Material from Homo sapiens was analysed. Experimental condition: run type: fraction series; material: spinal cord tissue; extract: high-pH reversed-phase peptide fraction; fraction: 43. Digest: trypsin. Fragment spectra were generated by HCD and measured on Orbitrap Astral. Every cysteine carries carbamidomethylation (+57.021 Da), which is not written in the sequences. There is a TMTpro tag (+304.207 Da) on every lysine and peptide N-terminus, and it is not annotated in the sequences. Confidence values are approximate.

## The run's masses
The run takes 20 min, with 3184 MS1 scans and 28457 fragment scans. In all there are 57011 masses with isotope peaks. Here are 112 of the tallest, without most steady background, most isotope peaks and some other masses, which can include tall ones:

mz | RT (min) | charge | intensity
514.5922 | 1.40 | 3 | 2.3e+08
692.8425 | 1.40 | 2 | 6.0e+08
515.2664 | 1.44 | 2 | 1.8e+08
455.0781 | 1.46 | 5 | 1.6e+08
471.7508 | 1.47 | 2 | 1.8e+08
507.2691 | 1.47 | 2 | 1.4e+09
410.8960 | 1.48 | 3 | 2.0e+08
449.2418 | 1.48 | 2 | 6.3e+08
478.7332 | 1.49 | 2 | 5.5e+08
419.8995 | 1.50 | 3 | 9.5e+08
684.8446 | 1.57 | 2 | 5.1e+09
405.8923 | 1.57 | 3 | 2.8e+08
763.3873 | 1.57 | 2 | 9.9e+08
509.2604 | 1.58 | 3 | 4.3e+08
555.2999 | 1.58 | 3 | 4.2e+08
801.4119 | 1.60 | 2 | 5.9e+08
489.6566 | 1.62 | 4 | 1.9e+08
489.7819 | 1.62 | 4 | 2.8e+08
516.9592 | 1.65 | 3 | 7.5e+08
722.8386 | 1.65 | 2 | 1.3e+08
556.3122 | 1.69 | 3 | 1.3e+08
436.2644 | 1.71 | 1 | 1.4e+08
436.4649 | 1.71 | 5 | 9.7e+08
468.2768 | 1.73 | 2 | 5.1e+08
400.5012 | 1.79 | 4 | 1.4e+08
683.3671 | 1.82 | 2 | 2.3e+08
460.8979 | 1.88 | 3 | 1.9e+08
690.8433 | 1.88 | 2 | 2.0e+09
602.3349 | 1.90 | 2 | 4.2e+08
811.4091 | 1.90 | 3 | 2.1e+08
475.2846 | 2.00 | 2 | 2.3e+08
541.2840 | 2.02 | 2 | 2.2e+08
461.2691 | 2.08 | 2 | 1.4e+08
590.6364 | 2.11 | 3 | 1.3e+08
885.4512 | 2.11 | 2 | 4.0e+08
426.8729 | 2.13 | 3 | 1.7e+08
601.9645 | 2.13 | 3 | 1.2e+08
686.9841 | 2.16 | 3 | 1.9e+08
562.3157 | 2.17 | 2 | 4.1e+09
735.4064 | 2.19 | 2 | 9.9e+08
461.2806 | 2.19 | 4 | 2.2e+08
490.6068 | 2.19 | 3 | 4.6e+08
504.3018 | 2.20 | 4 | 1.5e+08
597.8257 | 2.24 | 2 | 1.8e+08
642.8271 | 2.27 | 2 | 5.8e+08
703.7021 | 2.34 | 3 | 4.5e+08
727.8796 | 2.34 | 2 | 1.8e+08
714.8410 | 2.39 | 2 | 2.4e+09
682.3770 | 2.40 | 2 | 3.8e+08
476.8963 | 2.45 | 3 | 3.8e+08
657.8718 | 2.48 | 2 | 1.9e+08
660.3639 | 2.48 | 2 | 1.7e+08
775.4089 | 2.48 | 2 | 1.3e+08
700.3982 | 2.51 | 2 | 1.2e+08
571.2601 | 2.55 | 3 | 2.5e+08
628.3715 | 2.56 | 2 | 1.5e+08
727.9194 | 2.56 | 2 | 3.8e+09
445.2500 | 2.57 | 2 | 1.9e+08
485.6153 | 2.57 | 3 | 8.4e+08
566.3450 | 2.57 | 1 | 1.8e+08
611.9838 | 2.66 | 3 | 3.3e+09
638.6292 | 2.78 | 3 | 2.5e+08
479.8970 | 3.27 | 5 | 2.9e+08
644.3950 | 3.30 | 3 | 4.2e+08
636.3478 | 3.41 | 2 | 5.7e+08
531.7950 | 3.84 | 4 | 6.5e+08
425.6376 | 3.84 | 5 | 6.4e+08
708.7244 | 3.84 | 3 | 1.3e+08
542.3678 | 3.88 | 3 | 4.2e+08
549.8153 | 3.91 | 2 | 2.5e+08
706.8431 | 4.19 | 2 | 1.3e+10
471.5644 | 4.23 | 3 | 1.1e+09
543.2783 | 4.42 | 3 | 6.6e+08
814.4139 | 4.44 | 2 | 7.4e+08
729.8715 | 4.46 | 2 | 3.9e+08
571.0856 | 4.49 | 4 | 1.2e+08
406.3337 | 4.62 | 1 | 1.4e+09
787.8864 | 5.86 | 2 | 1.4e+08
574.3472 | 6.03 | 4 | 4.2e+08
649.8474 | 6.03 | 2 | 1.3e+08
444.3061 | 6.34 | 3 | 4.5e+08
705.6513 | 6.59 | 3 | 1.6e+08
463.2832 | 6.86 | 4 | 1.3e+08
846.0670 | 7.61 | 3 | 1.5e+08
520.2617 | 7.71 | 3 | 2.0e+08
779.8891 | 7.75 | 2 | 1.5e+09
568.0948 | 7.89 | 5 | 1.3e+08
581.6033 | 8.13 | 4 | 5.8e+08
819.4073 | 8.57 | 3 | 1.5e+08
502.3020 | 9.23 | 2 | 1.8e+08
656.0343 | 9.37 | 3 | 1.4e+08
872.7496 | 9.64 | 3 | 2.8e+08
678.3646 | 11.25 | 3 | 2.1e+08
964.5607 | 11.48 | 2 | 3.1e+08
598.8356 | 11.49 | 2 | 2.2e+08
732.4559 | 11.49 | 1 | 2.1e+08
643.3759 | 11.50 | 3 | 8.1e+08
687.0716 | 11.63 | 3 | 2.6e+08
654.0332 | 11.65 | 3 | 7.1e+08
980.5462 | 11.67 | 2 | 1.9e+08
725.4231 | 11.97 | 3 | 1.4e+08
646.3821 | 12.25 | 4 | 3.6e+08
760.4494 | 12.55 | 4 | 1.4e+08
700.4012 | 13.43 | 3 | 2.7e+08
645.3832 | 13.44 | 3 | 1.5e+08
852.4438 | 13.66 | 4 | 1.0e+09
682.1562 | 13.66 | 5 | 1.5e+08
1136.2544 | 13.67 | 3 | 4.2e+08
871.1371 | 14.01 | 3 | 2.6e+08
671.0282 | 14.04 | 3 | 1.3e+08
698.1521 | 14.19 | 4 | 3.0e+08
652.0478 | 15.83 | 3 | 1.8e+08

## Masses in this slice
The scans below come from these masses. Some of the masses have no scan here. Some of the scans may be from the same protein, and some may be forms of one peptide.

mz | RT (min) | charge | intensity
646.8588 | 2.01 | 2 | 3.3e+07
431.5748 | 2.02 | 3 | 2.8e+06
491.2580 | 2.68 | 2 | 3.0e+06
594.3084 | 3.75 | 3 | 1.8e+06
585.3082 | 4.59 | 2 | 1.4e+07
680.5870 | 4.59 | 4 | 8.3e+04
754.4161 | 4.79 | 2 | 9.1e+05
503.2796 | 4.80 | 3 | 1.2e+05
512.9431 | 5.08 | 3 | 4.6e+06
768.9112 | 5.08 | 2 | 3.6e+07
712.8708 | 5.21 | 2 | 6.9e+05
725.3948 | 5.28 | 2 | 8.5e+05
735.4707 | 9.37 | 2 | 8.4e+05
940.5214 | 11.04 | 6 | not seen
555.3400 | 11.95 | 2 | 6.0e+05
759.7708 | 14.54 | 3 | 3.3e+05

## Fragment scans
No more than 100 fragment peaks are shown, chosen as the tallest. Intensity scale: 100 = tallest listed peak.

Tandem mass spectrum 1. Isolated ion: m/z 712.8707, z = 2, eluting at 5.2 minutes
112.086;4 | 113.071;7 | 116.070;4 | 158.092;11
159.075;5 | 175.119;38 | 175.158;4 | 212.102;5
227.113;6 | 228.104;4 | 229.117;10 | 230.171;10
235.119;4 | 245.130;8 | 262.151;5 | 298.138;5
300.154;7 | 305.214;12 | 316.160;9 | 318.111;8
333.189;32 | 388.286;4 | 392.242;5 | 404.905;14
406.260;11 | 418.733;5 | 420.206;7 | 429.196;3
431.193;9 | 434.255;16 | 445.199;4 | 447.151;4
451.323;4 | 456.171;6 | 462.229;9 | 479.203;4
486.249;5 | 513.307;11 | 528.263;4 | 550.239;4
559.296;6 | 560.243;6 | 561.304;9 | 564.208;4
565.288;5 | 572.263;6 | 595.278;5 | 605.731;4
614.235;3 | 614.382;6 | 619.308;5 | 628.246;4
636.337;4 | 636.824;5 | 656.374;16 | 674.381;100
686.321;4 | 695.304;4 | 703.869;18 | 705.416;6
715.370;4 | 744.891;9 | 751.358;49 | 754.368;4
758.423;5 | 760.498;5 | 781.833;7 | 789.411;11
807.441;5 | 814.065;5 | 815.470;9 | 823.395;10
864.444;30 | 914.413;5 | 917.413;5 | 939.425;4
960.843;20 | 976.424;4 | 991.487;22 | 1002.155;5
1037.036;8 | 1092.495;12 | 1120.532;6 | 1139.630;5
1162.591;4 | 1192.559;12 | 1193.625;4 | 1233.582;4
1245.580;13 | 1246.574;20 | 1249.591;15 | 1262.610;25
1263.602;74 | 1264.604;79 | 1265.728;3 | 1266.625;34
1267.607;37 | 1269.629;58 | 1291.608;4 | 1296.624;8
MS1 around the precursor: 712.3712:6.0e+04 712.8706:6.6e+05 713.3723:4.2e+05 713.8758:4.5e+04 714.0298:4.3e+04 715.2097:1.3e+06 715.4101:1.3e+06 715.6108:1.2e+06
Putative peptide: EMADIVEASR [confident, 99%]
Source protein: Cingulin-like protein 1 (CGNL1, Q0VF96)
Peaks accounted for: 175.119 [y1], 262.151 [y2], 333.189 [y3], 462.229 [y4], 561.304 [y5], 674.381 [y6], 789.411 [y7], 991.487 [y9], 434.255 [b1], 565.288 [b2], 636.337 [b3], 751.358 [b4], 864.444 [b5], 158.092 [y1-NH3], 316.160 [y3-NH3], 445.199 [y4-NH3], 656.374 [y6-H2O], 406.260 [a1], 703.869 [p-H2O++], 300.154 [internal-ADI], 318.111 [internal-MAD], 431.193 [internal-MADI], 112.086 [imm(R-NH3)], 305.214 [tag ion]

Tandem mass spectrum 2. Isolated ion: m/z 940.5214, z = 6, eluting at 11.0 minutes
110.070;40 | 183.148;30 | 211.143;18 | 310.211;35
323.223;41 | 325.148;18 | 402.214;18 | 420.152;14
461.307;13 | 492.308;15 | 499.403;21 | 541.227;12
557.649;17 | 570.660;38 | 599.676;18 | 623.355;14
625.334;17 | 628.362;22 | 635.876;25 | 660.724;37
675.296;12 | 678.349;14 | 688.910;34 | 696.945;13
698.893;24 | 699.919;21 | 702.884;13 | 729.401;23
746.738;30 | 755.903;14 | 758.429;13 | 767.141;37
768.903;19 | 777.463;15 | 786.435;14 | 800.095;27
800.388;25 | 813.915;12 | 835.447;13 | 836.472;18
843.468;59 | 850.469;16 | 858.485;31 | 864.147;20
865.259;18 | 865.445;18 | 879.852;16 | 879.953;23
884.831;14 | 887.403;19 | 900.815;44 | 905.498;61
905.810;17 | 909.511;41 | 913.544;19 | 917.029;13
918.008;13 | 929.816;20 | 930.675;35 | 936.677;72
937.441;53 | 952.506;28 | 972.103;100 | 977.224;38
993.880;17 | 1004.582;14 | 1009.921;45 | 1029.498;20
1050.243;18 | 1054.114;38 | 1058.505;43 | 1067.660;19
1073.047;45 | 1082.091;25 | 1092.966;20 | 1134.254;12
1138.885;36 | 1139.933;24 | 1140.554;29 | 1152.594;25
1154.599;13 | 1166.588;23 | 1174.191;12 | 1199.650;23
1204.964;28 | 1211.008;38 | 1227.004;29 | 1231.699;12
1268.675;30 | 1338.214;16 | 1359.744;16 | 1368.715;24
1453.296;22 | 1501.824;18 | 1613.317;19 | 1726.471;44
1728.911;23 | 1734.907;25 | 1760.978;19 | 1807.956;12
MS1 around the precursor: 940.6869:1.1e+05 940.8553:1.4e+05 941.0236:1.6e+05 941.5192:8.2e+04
Putative peptide: no reliable match

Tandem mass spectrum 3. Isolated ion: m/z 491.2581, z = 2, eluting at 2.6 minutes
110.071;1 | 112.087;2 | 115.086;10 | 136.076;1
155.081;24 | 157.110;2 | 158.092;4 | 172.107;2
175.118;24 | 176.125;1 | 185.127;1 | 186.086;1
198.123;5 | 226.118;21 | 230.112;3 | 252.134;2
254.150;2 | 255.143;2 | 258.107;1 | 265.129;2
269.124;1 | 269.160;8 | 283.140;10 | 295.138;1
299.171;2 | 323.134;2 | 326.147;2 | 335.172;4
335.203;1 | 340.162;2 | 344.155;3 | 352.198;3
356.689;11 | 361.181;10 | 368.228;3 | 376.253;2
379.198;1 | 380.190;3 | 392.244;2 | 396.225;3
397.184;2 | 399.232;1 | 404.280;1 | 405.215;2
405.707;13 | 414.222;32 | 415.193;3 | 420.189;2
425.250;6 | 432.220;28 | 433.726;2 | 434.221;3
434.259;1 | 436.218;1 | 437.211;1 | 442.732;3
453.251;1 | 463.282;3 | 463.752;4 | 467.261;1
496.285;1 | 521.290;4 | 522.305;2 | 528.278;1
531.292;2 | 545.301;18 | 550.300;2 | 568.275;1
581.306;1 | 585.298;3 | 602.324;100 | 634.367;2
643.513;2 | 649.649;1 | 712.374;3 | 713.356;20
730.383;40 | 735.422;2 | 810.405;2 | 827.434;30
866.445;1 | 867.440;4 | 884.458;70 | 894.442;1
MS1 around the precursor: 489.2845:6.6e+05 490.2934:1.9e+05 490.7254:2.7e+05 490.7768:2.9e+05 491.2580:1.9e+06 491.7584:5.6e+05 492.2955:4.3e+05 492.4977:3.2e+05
Putative peptide: unassigned

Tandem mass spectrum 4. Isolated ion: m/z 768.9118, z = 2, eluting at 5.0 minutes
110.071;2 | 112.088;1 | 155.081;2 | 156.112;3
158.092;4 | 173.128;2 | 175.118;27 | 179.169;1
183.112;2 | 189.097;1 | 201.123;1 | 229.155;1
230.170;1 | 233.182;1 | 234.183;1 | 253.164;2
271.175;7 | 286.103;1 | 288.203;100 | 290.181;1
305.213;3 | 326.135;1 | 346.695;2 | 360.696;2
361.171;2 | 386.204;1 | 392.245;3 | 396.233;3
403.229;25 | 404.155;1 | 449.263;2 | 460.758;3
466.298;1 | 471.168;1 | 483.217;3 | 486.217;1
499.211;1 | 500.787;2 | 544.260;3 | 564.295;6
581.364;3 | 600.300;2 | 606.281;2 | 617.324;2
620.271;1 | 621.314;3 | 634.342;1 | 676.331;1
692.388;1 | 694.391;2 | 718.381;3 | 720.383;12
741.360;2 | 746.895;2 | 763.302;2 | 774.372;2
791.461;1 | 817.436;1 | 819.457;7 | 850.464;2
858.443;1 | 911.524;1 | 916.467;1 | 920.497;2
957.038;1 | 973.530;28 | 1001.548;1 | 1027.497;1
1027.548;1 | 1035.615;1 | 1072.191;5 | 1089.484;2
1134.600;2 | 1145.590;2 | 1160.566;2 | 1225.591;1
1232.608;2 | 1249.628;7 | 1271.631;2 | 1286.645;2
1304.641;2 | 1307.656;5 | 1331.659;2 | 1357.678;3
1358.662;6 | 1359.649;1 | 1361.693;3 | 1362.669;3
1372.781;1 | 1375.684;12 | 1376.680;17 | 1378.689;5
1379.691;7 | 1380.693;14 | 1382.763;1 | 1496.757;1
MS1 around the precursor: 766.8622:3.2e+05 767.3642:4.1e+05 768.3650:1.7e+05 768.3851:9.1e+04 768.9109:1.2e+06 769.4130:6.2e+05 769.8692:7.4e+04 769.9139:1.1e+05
Putative peptide: SGDGVVTVDDLR [confident, 99%]
Source protein: Calcyphosin (CAPS, Q13938)
Peaks accounted for: 175.118 [y1], 288.203 [y2], 403.229 [y3], 617.324 [y5], 718.381 [y6], 817.436 [y7], 973.530 [y9], 1145.590 [y11], 392.245 [b1], 449.263 [b2], 564.295 [b3], 621.314 [b4], 720.383 [b5], 819.457 [b6], 920.497 [b7], 1134.600 [b9], 1249.628 [b10], 158.092 [y1-NH3], 271.175 [y2-NH3], 386.204 [y3-NH3], 600.300 [y5-NH3], 1001.548 [b8-H2O], 692.388 [a5], 791.461 [a6], 173.128 [internal-VT-CO], 183.112 [internal-VT-H2O], 201.123 [internal-VT], 112.088 [imm(R-NH3)], 305.213 [tag ion]

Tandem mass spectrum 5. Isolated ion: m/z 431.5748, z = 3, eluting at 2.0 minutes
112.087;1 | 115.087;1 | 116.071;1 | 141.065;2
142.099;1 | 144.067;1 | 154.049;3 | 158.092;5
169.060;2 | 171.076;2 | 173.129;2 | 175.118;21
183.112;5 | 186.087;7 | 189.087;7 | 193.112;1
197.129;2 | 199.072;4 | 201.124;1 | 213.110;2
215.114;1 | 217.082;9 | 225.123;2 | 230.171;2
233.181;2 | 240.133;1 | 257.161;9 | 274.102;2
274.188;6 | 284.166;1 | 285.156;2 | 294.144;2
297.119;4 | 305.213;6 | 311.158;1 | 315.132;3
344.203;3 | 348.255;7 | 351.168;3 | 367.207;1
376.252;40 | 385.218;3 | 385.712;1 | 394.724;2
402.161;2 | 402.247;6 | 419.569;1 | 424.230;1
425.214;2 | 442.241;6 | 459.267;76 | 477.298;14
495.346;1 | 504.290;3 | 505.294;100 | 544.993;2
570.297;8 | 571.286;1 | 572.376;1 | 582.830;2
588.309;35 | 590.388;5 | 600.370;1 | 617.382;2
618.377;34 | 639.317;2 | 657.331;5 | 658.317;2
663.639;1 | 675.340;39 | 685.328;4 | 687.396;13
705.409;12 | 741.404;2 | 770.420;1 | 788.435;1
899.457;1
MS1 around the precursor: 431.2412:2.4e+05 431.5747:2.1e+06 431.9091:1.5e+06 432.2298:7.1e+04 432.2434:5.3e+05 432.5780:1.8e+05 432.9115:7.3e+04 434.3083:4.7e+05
Putative peptide: AELSEGQVR [confident, 99%]
Source protein: Isoform 3 of Tropomyosin alpha-1 chain (TPM1, P09493-3) (or a close relative)
Peaks accounted for: 175.118 [y1], 274.188 [y2], 402.247 [y3], 459.267 [y4], 588.309 [y5], 675.340 [y6], 788.435 [y7], 376.252 [b1], 505.294 [b2], 618.377 [b3], 705.409 [b4], 158.092 [y1-NH3], 257.161 [y2-NH3], 385.218 [y3-NH3], 193.112 [y3-NH3++], 442.241 [y4-NH3], 570.297 [y5-H2O], 571.286 [y5-NH3], 657.331 [y6-H2O], 658.317 [y6-NH3], 770.420 [y7-H2O], 385.712 [y7-H2O++], 899.457 [y8-H2O], 600.370 [b3-H2O], 687.396 [b4-H2O], 348.255 [a1], 477.298 [a2], 590.388 [a3], 173.129 [internal-LS-CO], 183.112 [internal-LS-H2O], 186.087 [internal-GQ], 189.087 [internal-SE-CO], 199.072 [internal-SE-H2O], 201.124 [internal-LS], 217.082 [internal-SE], 274.102 [internal-SEG], 285.156 [internal-GQV], 297.119 [internal-EGQ-H2O], 315.132 [internal-EGQ], 402.161 [internal-SEGQ], 112.087 [imm(R-NH3)], 305.213 [tag ion]

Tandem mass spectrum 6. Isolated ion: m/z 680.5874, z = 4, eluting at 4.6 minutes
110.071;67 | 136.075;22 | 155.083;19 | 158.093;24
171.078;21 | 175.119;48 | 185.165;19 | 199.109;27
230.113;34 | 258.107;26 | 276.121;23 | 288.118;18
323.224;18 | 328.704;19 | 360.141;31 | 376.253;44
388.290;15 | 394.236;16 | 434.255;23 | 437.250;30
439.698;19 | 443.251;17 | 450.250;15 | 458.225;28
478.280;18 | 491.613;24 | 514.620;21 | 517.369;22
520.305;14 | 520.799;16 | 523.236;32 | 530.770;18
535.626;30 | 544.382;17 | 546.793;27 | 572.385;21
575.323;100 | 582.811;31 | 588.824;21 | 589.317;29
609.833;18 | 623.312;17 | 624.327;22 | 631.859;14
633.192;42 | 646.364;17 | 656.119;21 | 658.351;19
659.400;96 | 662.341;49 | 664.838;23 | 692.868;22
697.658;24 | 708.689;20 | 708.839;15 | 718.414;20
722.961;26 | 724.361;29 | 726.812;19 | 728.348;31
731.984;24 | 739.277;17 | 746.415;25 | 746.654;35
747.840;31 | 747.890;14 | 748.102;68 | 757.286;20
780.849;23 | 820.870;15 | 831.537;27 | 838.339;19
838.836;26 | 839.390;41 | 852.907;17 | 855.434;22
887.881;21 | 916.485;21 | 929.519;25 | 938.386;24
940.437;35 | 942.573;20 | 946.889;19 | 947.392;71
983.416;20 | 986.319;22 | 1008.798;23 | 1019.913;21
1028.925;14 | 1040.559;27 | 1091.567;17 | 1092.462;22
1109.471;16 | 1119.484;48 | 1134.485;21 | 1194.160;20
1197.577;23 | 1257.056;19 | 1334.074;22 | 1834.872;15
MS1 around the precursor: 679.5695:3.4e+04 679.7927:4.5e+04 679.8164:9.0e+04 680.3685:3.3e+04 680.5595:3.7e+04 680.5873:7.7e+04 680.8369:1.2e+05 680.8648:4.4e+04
Putative peptide: VLHEAEGHIVTCETN(+0.98)TGEVYR [fairly confident, 90%]
Source protein: Small nuclear ribonucleoprotein Sm D3 (SNRPD3, P62318)
Peaks accounted for: 175.119 [y1], 437.250 [y3], 623.312 [y5], 724.361 [y6], 839.390 [y7], 940.437 [y8], 517.369 [b2], 1040.559 [b7], 589.317 [b8++], 158.093 [y1-NH3], 110.071 [imm(H)], 136.075 [imm(Y)]

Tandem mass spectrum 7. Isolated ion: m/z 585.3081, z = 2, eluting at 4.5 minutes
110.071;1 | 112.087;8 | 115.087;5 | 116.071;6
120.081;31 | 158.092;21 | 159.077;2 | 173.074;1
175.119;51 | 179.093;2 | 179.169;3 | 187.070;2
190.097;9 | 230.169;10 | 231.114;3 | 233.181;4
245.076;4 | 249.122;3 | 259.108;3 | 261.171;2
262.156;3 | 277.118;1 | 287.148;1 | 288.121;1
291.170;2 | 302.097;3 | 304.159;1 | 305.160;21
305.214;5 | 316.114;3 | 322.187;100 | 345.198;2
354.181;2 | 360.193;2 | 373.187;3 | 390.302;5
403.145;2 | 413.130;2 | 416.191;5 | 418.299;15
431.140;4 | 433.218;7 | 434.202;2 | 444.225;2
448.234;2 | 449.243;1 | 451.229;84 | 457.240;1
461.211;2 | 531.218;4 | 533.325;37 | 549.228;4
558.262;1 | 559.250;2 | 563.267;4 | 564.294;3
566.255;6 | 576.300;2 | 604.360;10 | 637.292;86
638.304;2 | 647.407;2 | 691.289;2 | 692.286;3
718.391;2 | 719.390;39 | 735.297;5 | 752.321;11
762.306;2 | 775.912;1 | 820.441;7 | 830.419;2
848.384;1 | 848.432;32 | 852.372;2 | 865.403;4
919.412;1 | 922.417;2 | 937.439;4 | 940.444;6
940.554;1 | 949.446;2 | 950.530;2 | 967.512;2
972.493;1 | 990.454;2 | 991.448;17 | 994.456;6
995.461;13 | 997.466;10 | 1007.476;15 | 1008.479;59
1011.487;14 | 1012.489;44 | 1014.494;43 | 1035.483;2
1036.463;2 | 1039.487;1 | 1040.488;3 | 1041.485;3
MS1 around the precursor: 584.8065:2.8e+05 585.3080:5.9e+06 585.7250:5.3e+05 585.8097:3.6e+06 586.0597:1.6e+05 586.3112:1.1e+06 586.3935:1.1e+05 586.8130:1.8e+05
Putative peptide: LDADEFR [confident, 99%]
Source protein: Calcyphosin (CAPS, Q13938)
Peaks accounted for: 175.119 [y1], 322.187 [y2], 451.229 [y3], 566.255 [y4], 637.292 [y5], 752.321 [y6], 418.299 [b1], 533.325 [b2], 604.360 [b3], 719.390 [b4], 848.432 [b5], 158.092 [y1-NH3], 305.160 [y2-NH3], 433.218 [y3-H2O], 434.202 [y3-NH3], 549.228 [y4-NH3], 735.297 [y6-NH3], 830.419 [b5-H2O], 390.302 [a1], 820.441 [a5], 576.300 [p-H2O++], 159.077 [internal-DA-CO], 187.070 [internal-DA], 245.076 [internal-DE], 249.122 [internal-EF-CO], 259.108 [internal-EF-H2O], 277.118 [internal-EF], 302.097 [internal-DAD], 316.114 [internal-ADE], 431.140 [internal-DADE], 112.087 [imm(R-NH3)], 120.081 [imm(F)], 305.214 [tag ion]

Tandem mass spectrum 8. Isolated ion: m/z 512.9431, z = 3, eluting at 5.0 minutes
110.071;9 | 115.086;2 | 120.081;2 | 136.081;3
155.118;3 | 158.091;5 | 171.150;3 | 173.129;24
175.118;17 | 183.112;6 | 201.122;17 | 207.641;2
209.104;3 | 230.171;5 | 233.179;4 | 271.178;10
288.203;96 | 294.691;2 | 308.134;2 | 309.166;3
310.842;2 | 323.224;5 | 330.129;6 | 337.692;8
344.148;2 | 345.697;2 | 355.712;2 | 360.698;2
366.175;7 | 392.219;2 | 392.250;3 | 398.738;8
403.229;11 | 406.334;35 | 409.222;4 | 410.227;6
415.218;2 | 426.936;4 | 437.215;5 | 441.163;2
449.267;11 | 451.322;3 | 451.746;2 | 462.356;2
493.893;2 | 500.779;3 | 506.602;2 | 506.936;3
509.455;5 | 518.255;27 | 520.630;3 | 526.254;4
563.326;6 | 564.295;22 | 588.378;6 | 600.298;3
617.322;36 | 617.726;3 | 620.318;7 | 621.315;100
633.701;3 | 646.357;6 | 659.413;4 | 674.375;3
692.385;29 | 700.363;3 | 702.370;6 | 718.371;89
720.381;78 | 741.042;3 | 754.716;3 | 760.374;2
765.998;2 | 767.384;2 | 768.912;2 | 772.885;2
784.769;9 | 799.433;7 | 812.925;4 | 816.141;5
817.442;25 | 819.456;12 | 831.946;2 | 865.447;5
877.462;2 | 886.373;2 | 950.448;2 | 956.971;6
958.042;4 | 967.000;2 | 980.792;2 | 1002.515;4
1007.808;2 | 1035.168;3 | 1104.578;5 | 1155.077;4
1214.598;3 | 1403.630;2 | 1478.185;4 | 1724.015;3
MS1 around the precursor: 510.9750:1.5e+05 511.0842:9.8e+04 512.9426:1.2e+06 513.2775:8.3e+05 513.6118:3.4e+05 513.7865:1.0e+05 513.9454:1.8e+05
The same neutral mass as scan 4, at another charge and at about the same time. Shared peaks include that scan's b5, b6, y1, y2, y3, y5, y6 and y7.
Putative peptide: SGDGVVTVDDLR [confident, 99%]
Source protein: Calcyphosin (CAPS, Q13938)
Peaks accounted for: 175.118 [y1], 288.203 [y2], 403.229 [y3], 518.255 [y4], 617.322 [y5], 309.166 [y5++], 718.371 [y6], 817.442 [y7], 409.222 [y7++], 392.250 [b1], 449.267 [b2], 564.295 [b3], 621.315 [b4], 720.381 [b5], 819.456 [b6], 158.091 [y1-NH3], 271.178 [y2-NH3], 600.298 [y5-NH3], 700.363 [y6-H2O], 799.433 [y7-H2O], 702.370 [b5-H2O], 692.385 [a5], 506.936 [p-H2O+++], 768.912 [p++], 173.129 [internal-VT-CO], 183.112 [internal-VT-H2O], 201.122 [internal-VT], 330.129 [internal-VDD], 415.218 [internal-VTVD]

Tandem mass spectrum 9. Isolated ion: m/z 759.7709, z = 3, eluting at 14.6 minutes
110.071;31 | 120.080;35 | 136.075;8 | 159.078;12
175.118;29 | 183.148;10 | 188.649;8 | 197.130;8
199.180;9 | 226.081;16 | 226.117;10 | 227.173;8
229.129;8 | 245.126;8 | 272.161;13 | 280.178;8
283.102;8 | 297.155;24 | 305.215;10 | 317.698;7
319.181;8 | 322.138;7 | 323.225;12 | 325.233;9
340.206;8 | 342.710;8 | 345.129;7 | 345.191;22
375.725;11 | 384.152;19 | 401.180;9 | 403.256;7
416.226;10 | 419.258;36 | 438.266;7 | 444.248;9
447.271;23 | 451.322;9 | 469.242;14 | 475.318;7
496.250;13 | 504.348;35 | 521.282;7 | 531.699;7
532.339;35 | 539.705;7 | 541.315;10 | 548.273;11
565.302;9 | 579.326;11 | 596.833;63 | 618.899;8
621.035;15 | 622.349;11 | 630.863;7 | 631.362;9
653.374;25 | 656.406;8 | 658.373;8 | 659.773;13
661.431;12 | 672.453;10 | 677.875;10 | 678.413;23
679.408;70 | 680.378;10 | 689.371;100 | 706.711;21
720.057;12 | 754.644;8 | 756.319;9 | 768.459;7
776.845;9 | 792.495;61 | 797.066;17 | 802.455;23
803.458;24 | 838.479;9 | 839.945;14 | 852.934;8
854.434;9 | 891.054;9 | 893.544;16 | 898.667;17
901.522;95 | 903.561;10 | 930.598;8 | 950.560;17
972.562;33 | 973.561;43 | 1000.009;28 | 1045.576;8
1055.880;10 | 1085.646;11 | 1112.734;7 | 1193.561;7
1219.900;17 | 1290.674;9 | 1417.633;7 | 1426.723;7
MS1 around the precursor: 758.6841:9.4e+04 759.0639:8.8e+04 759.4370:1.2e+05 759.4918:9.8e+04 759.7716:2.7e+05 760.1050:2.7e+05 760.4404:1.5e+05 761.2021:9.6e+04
Putative peptide: NLFLTGNQLAVLPAGAFAR [confident, 99%]
Source protein: Trophoblast glycoprotein (TPBG, Q13641)
Peaks accounted for: 175.118 [y1], 521.282 [y5], 689.371 [y7], 345.191 [y7++], 802.455 [y8], 901.522 [y9], 972.562 [y10], 1085.646 [y11], 419.258 [b1], 532.339 [b2], 679.408 [b3], 792.495 [b4], 893.544 [b5], 950.560 [b6], 229.129 [y2-NH3], 504.348 [a2], 226.117 [internal-PAG], 272.161 [internal-LTG], 297.155 [internal-PAGA], 401.180 [internal-TGNQ], 120.080 [imm(F)], 305.215 [tag ion]

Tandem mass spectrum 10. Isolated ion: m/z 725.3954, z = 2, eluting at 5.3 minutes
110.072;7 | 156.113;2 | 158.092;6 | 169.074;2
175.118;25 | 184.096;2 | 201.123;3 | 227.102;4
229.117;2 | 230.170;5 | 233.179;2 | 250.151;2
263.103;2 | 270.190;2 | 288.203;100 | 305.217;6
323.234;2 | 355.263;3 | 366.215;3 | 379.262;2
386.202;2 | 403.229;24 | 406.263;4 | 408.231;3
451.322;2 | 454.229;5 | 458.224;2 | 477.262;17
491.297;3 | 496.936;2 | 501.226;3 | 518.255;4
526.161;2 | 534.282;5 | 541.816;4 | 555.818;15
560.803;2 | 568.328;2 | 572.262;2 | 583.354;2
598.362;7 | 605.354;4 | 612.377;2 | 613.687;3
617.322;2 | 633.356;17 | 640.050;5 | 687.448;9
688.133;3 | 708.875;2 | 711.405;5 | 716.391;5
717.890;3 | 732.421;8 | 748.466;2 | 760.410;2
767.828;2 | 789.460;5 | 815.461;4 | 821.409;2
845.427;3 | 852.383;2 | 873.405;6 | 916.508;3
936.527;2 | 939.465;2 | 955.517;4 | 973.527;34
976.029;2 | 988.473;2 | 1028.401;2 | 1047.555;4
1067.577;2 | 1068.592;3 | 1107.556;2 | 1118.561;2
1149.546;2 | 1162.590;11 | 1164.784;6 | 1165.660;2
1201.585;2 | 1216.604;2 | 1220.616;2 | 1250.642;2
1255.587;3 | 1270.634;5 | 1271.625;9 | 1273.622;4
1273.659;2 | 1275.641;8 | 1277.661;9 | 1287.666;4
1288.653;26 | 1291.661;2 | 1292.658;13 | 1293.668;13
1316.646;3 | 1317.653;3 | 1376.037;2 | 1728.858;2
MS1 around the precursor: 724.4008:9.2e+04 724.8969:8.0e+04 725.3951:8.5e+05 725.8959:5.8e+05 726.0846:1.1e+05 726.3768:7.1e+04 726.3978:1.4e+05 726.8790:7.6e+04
Against scan 8, the neutral mass is about 87.03 Da lighter. The peaks in common include that scan's y1, y2, y3, y4 and y5. Moved by the same mass: scan 8's b3 to 477.262 (b2 here), b4 to 534.282 (b3 here), b5 to 633.356 (b4 here), b6 to 732.421 (b5 here).
Putative peptide: GDGVVTVDDLR [confident, 99%]
Source protein: Calcyphosin (CAPS, Q13938)
Peaks accounted for: 175.118 [y1], 288.203 [y2], 403.229 [y3], 518.255 [y4], 617.322 [y5], 916.508 [y8], 973.527 [y9], 477.262 [b2], 534.282 [b3], 633.356 [b4], 732.421 [b5], 1047.555 [b8], 1162.590 [b9], 158.092 [y1-NH3], 270.190 [y2-H2O], 386.202 [y3-NH3], 501.226 [y4-NH3], 955.517 [y9-H2O], 815.461 [b6-H2O], 605.354 [a4], 716.391 [p-H2O++], 201.123 [internal-VT], 229.117 [internal-DL]

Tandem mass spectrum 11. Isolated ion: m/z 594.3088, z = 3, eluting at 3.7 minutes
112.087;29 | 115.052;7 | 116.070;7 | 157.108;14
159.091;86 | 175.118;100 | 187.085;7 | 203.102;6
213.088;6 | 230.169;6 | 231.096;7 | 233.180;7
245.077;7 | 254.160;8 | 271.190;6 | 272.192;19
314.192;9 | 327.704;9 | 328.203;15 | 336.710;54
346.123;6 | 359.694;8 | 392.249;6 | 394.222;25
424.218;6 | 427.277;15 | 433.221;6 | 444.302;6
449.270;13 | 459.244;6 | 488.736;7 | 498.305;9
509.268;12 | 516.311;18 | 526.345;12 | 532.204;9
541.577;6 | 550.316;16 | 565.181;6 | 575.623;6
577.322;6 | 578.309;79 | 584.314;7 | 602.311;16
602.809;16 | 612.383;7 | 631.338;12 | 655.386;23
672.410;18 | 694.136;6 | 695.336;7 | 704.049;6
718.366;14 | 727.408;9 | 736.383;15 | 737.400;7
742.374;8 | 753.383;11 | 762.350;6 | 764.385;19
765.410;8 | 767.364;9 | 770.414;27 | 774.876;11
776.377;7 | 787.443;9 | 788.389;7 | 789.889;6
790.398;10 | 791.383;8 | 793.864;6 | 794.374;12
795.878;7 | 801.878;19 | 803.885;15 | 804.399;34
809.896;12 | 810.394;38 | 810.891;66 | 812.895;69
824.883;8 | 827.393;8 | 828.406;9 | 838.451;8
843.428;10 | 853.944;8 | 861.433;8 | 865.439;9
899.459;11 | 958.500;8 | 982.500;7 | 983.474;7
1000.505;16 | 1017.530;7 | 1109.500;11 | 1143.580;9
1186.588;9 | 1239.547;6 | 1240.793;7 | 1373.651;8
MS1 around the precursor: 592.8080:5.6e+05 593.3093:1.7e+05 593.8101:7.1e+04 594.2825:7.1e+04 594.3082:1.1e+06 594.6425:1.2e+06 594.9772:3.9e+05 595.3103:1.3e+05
Putative peptide: SGEWTEDEVLRR [confident, 99%]
Source protein: Calcyphosin (CAPS, Q13938)
Peaks accounted for: 175.118 [y1], 444.302 [y3], 272.192 [y4++], 672.410 [y5], 336.710 [y5++], 787.443 [y6], 394.222 [y6++], 1017.530 [y8], 509.268 [y8++], 602.311 [y9++], 695.336 [y11++], 392.249 [b1], 449.270 [b2], 578.309 [b3], 764.385 [b4], 865.439 [b5], 1109.500 [b7], 157.108 [y1-H2O], 314.192 [y2-NH3], 427.277 [y3-NH3], 526.345 [y4-NH3], 655.386 [y5-NH3], 327.704 [y5-H2O++], 328.203 [y5-NH3++], 770.414 [y6-NH3], 899.459 [y7-NH3], 1000.505 [y8-NH3], 1186.588 [y9-NH3], 550.316 [a3], 203.102 [internal-TE-CO], 213.088 [internal-TE-H2O], 231.096 [internal-TE], 245.077 [internal-ED], 346.123 [internal-TED], 498.305 [internal-EVLR], 532.204 [internal-WTED], 112.087 [imm(R-NH3)], 159.091 [imm(W)], 602.809 [y9++ iso1]

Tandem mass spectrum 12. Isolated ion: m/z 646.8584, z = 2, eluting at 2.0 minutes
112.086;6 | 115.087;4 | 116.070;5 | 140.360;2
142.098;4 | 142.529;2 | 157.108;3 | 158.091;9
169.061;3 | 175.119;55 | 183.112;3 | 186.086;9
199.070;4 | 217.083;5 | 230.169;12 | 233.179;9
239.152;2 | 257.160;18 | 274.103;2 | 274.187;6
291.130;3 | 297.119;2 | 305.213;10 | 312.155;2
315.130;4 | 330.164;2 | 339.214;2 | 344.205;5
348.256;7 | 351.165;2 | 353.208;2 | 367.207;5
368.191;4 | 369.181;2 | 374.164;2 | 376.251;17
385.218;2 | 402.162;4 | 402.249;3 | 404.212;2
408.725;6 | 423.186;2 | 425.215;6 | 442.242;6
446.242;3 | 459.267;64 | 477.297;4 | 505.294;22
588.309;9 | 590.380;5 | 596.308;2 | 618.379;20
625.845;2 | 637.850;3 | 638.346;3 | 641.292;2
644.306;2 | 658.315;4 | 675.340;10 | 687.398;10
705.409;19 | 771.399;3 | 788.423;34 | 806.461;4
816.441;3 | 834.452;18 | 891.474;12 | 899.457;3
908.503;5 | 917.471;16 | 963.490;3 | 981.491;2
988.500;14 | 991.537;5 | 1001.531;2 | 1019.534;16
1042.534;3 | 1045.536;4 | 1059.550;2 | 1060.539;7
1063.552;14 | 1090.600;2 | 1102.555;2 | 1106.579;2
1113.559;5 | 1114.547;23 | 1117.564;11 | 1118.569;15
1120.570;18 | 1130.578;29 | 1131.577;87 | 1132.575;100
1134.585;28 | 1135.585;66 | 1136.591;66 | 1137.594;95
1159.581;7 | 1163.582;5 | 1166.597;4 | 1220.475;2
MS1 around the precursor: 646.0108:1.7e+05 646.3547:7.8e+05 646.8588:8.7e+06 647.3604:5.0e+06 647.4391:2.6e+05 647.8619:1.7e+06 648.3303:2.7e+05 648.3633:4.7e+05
Same neutral mass as scan 5, at another charge and at about the same time. Recurring here: scan 5's b4, y1, y2, y3, y4, y5, y6 and y7.
Putative peptide: AELSEGQVR [confident, 99%]
Source protein: Isoform 3 of Tropomyosin alpha-1 chain (TPM1, P09493-3) (or a close relative)
Peaks accounted for: 175.119 [y1], 274.187 [y2], 402.249 [y3], 459.267 [y4], 588.309 [y5], 675.340 [y6], 788.423 [y7], 917.471 [y8], 376.251 [b1], 505.294 [b2], 618.379 [b3], 705.409 [b4], 834.452 [b5], 891.474 [b6], 1019.534 [b7], 157.108 [y1-H2O], 158.091 [y1-NH3], 257.160 [y2-NH3], 385.218 [y3-NH3], 442.242 [y4-NH3], 658.315 [y6-NH3], 771.399 [y7-NH3], 899.457 [y8-H2O], 687.398 [b4-H2O], 816.441 [b5-H2O], 1001.531 [b7-H2O], 348.256 [a1], 477.297 [a2], 590.380 [a3], 806.461 [a5], 991.537 [a7], 637.850 [p-H2O++], 638.346 [p-NH3++], 274.103 [internal-SEG], 297.119 [internal-EGQ-H2O], 312.155 [internal-ELS-H2O], 315.130 [internal-EGQ], 330.164 [internal-ELS], 402.162 [internal-SEGQ], 112.086 [imm(R-NH3)], 305.213 [tag ion]

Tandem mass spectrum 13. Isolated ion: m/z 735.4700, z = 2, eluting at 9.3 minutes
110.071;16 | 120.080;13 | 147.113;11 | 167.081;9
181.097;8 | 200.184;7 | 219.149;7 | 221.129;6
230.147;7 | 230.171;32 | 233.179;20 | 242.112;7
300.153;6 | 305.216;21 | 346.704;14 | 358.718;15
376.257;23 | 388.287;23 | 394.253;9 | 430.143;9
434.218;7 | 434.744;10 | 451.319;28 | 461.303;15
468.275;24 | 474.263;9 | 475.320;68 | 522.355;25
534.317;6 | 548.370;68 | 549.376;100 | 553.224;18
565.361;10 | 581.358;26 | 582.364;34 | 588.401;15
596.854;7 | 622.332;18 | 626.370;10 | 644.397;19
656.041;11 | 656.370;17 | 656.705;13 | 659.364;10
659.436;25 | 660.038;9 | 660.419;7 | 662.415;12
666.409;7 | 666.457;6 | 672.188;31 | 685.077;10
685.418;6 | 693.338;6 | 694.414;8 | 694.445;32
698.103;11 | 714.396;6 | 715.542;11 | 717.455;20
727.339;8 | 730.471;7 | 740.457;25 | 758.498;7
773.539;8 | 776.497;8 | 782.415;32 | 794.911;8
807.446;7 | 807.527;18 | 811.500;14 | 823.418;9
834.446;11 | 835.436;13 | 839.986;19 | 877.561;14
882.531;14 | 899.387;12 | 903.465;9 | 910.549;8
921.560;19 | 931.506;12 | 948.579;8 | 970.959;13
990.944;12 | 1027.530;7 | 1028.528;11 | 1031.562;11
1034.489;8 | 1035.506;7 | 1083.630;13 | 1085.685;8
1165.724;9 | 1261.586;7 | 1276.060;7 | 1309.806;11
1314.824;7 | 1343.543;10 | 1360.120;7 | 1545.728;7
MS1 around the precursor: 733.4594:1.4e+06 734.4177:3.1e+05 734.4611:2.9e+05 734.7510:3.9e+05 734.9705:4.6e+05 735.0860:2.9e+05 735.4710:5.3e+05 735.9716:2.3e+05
Putative peptide: AVIAAAFAK [confident, 99%]
Source protein: Calcyphosin (CAPS, Q13938)
Peaks accounted for: 451.319 [y1], 522.355 [y2], 740.457 [y4], 811.500 [y5], 882.531 [y6], 376.257 [b1], 475.320 [b2], 588.401 [b3], 659.436 [b4], 730.471 [b5], 948.579 [b7], 120.080 [imm(F)]

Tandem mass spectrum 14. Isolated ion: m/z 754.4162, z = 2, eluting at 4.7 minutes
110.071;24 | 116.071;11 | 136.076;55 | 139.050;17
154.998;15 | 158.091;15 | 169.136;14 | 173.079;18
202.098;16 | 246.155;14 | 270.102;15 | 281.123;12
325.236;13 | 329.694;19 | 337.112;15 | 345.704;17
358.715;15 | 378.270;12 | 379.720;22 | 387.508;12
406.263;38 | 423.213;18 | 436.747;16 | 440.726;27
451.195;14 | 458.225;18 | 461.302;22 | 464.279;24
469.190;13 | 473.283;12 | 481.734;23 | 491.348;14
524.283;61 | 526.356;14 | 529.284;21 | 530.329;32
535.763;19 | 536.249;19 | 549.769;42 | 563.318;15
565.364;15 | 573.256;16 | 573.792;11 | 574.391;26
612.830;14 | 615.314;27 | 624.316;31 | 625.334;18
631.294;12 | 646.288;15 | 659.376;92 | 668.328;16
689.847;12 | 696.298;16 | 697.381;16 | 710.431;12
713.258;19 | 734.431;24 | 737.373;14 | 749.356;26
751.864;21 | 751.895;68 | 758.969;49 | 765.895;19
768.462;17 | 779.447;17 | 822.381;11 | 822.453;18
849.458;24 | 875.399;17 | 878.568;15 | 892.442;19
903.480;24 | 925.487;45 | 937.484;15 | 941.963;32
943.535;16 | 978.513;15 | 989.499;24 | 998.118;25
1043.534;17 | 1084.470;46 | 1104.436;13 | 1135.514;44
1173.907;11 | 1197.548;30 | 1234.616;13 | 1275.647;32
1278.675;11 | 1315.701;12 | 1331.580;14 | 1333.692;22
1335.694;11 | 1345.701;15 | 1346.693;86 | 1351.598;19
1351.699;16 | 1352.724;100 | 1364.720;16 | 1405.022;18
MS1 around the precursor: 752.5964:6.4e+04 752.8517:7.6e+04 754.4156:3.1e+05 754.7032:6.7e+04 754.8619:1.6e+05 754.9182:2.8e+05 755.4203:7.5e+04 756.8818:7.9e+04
Putative peptide: TISQDEILER [fairly confident, 90%]
Source protein: Peroxisomal bifunctional enzyme (EHHADH, Q08426)
Peaks accounted for: 530.329 [y4], 659.376 [y5], 989.499 [y8], 406.263 [b1], 734.431 [b4], 849.458 [b5], 978.513 [b6], 1333.692 [b9], 158.091 [y1-NH3], 1315.701 [b9-H2O], 378.270 [a1], 491.348 [a2]

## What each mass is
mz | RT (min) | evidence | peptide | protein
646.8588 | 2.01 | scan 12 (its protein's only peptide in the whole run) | AELSEGQVR | TPM1 (or a close relative) (rests on one peptide)
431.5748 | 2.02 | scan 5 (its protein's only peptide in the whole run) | AELSEGQVR | TPM1 (or a close relative) (rests on one peptide)
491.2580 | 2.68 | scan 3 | unassigned | -
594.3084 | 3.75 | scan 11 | SGEWTEDEVLRR | CAPS
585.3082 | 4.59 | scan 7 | LDADEFR | CAPS
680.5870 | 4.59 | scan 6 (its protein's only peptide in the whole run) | VLHEAEGHIVTCETN(+0.98)TGEVYR | SNRPD3 (rests on one peptide)
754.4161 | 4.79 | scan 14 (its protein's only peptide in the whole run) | TISQDEILER | EHHADH (rests on one peptide)
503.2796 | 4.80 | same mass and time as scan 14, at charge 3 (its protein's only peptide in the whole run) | TISQDEILER | EHHADH (rests on one peptide)
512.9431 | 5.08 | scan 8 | SGDGVVTVDDLR | CAPS
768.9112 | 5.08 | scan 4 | SGDGVVTVDDLR | CAPS
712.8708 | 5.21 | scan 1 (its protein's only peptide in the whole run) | EMADIVEASR | CGNL1 (rests on one peptide)
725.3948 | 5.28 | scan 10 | GDGVVTVDDLR | CAPS
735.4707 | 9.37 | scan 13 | AVIAAAFAK | CAPS
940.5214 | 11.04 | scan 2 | unassigned | -
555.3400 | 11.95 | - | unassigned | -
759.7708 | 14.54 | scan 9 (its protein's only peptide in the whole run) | NLFLTGNQLAVLPAGAFAR | TPBG (rests on one peptide)

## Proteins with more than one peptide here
- Scans 4, 7, 8, 10, 11 and 13: 5 peptides of Calcyphosin (CAPS, Q13938). These scans cover residues 127-133, 182-190, 194-205 and 218-229 of its 275 residues.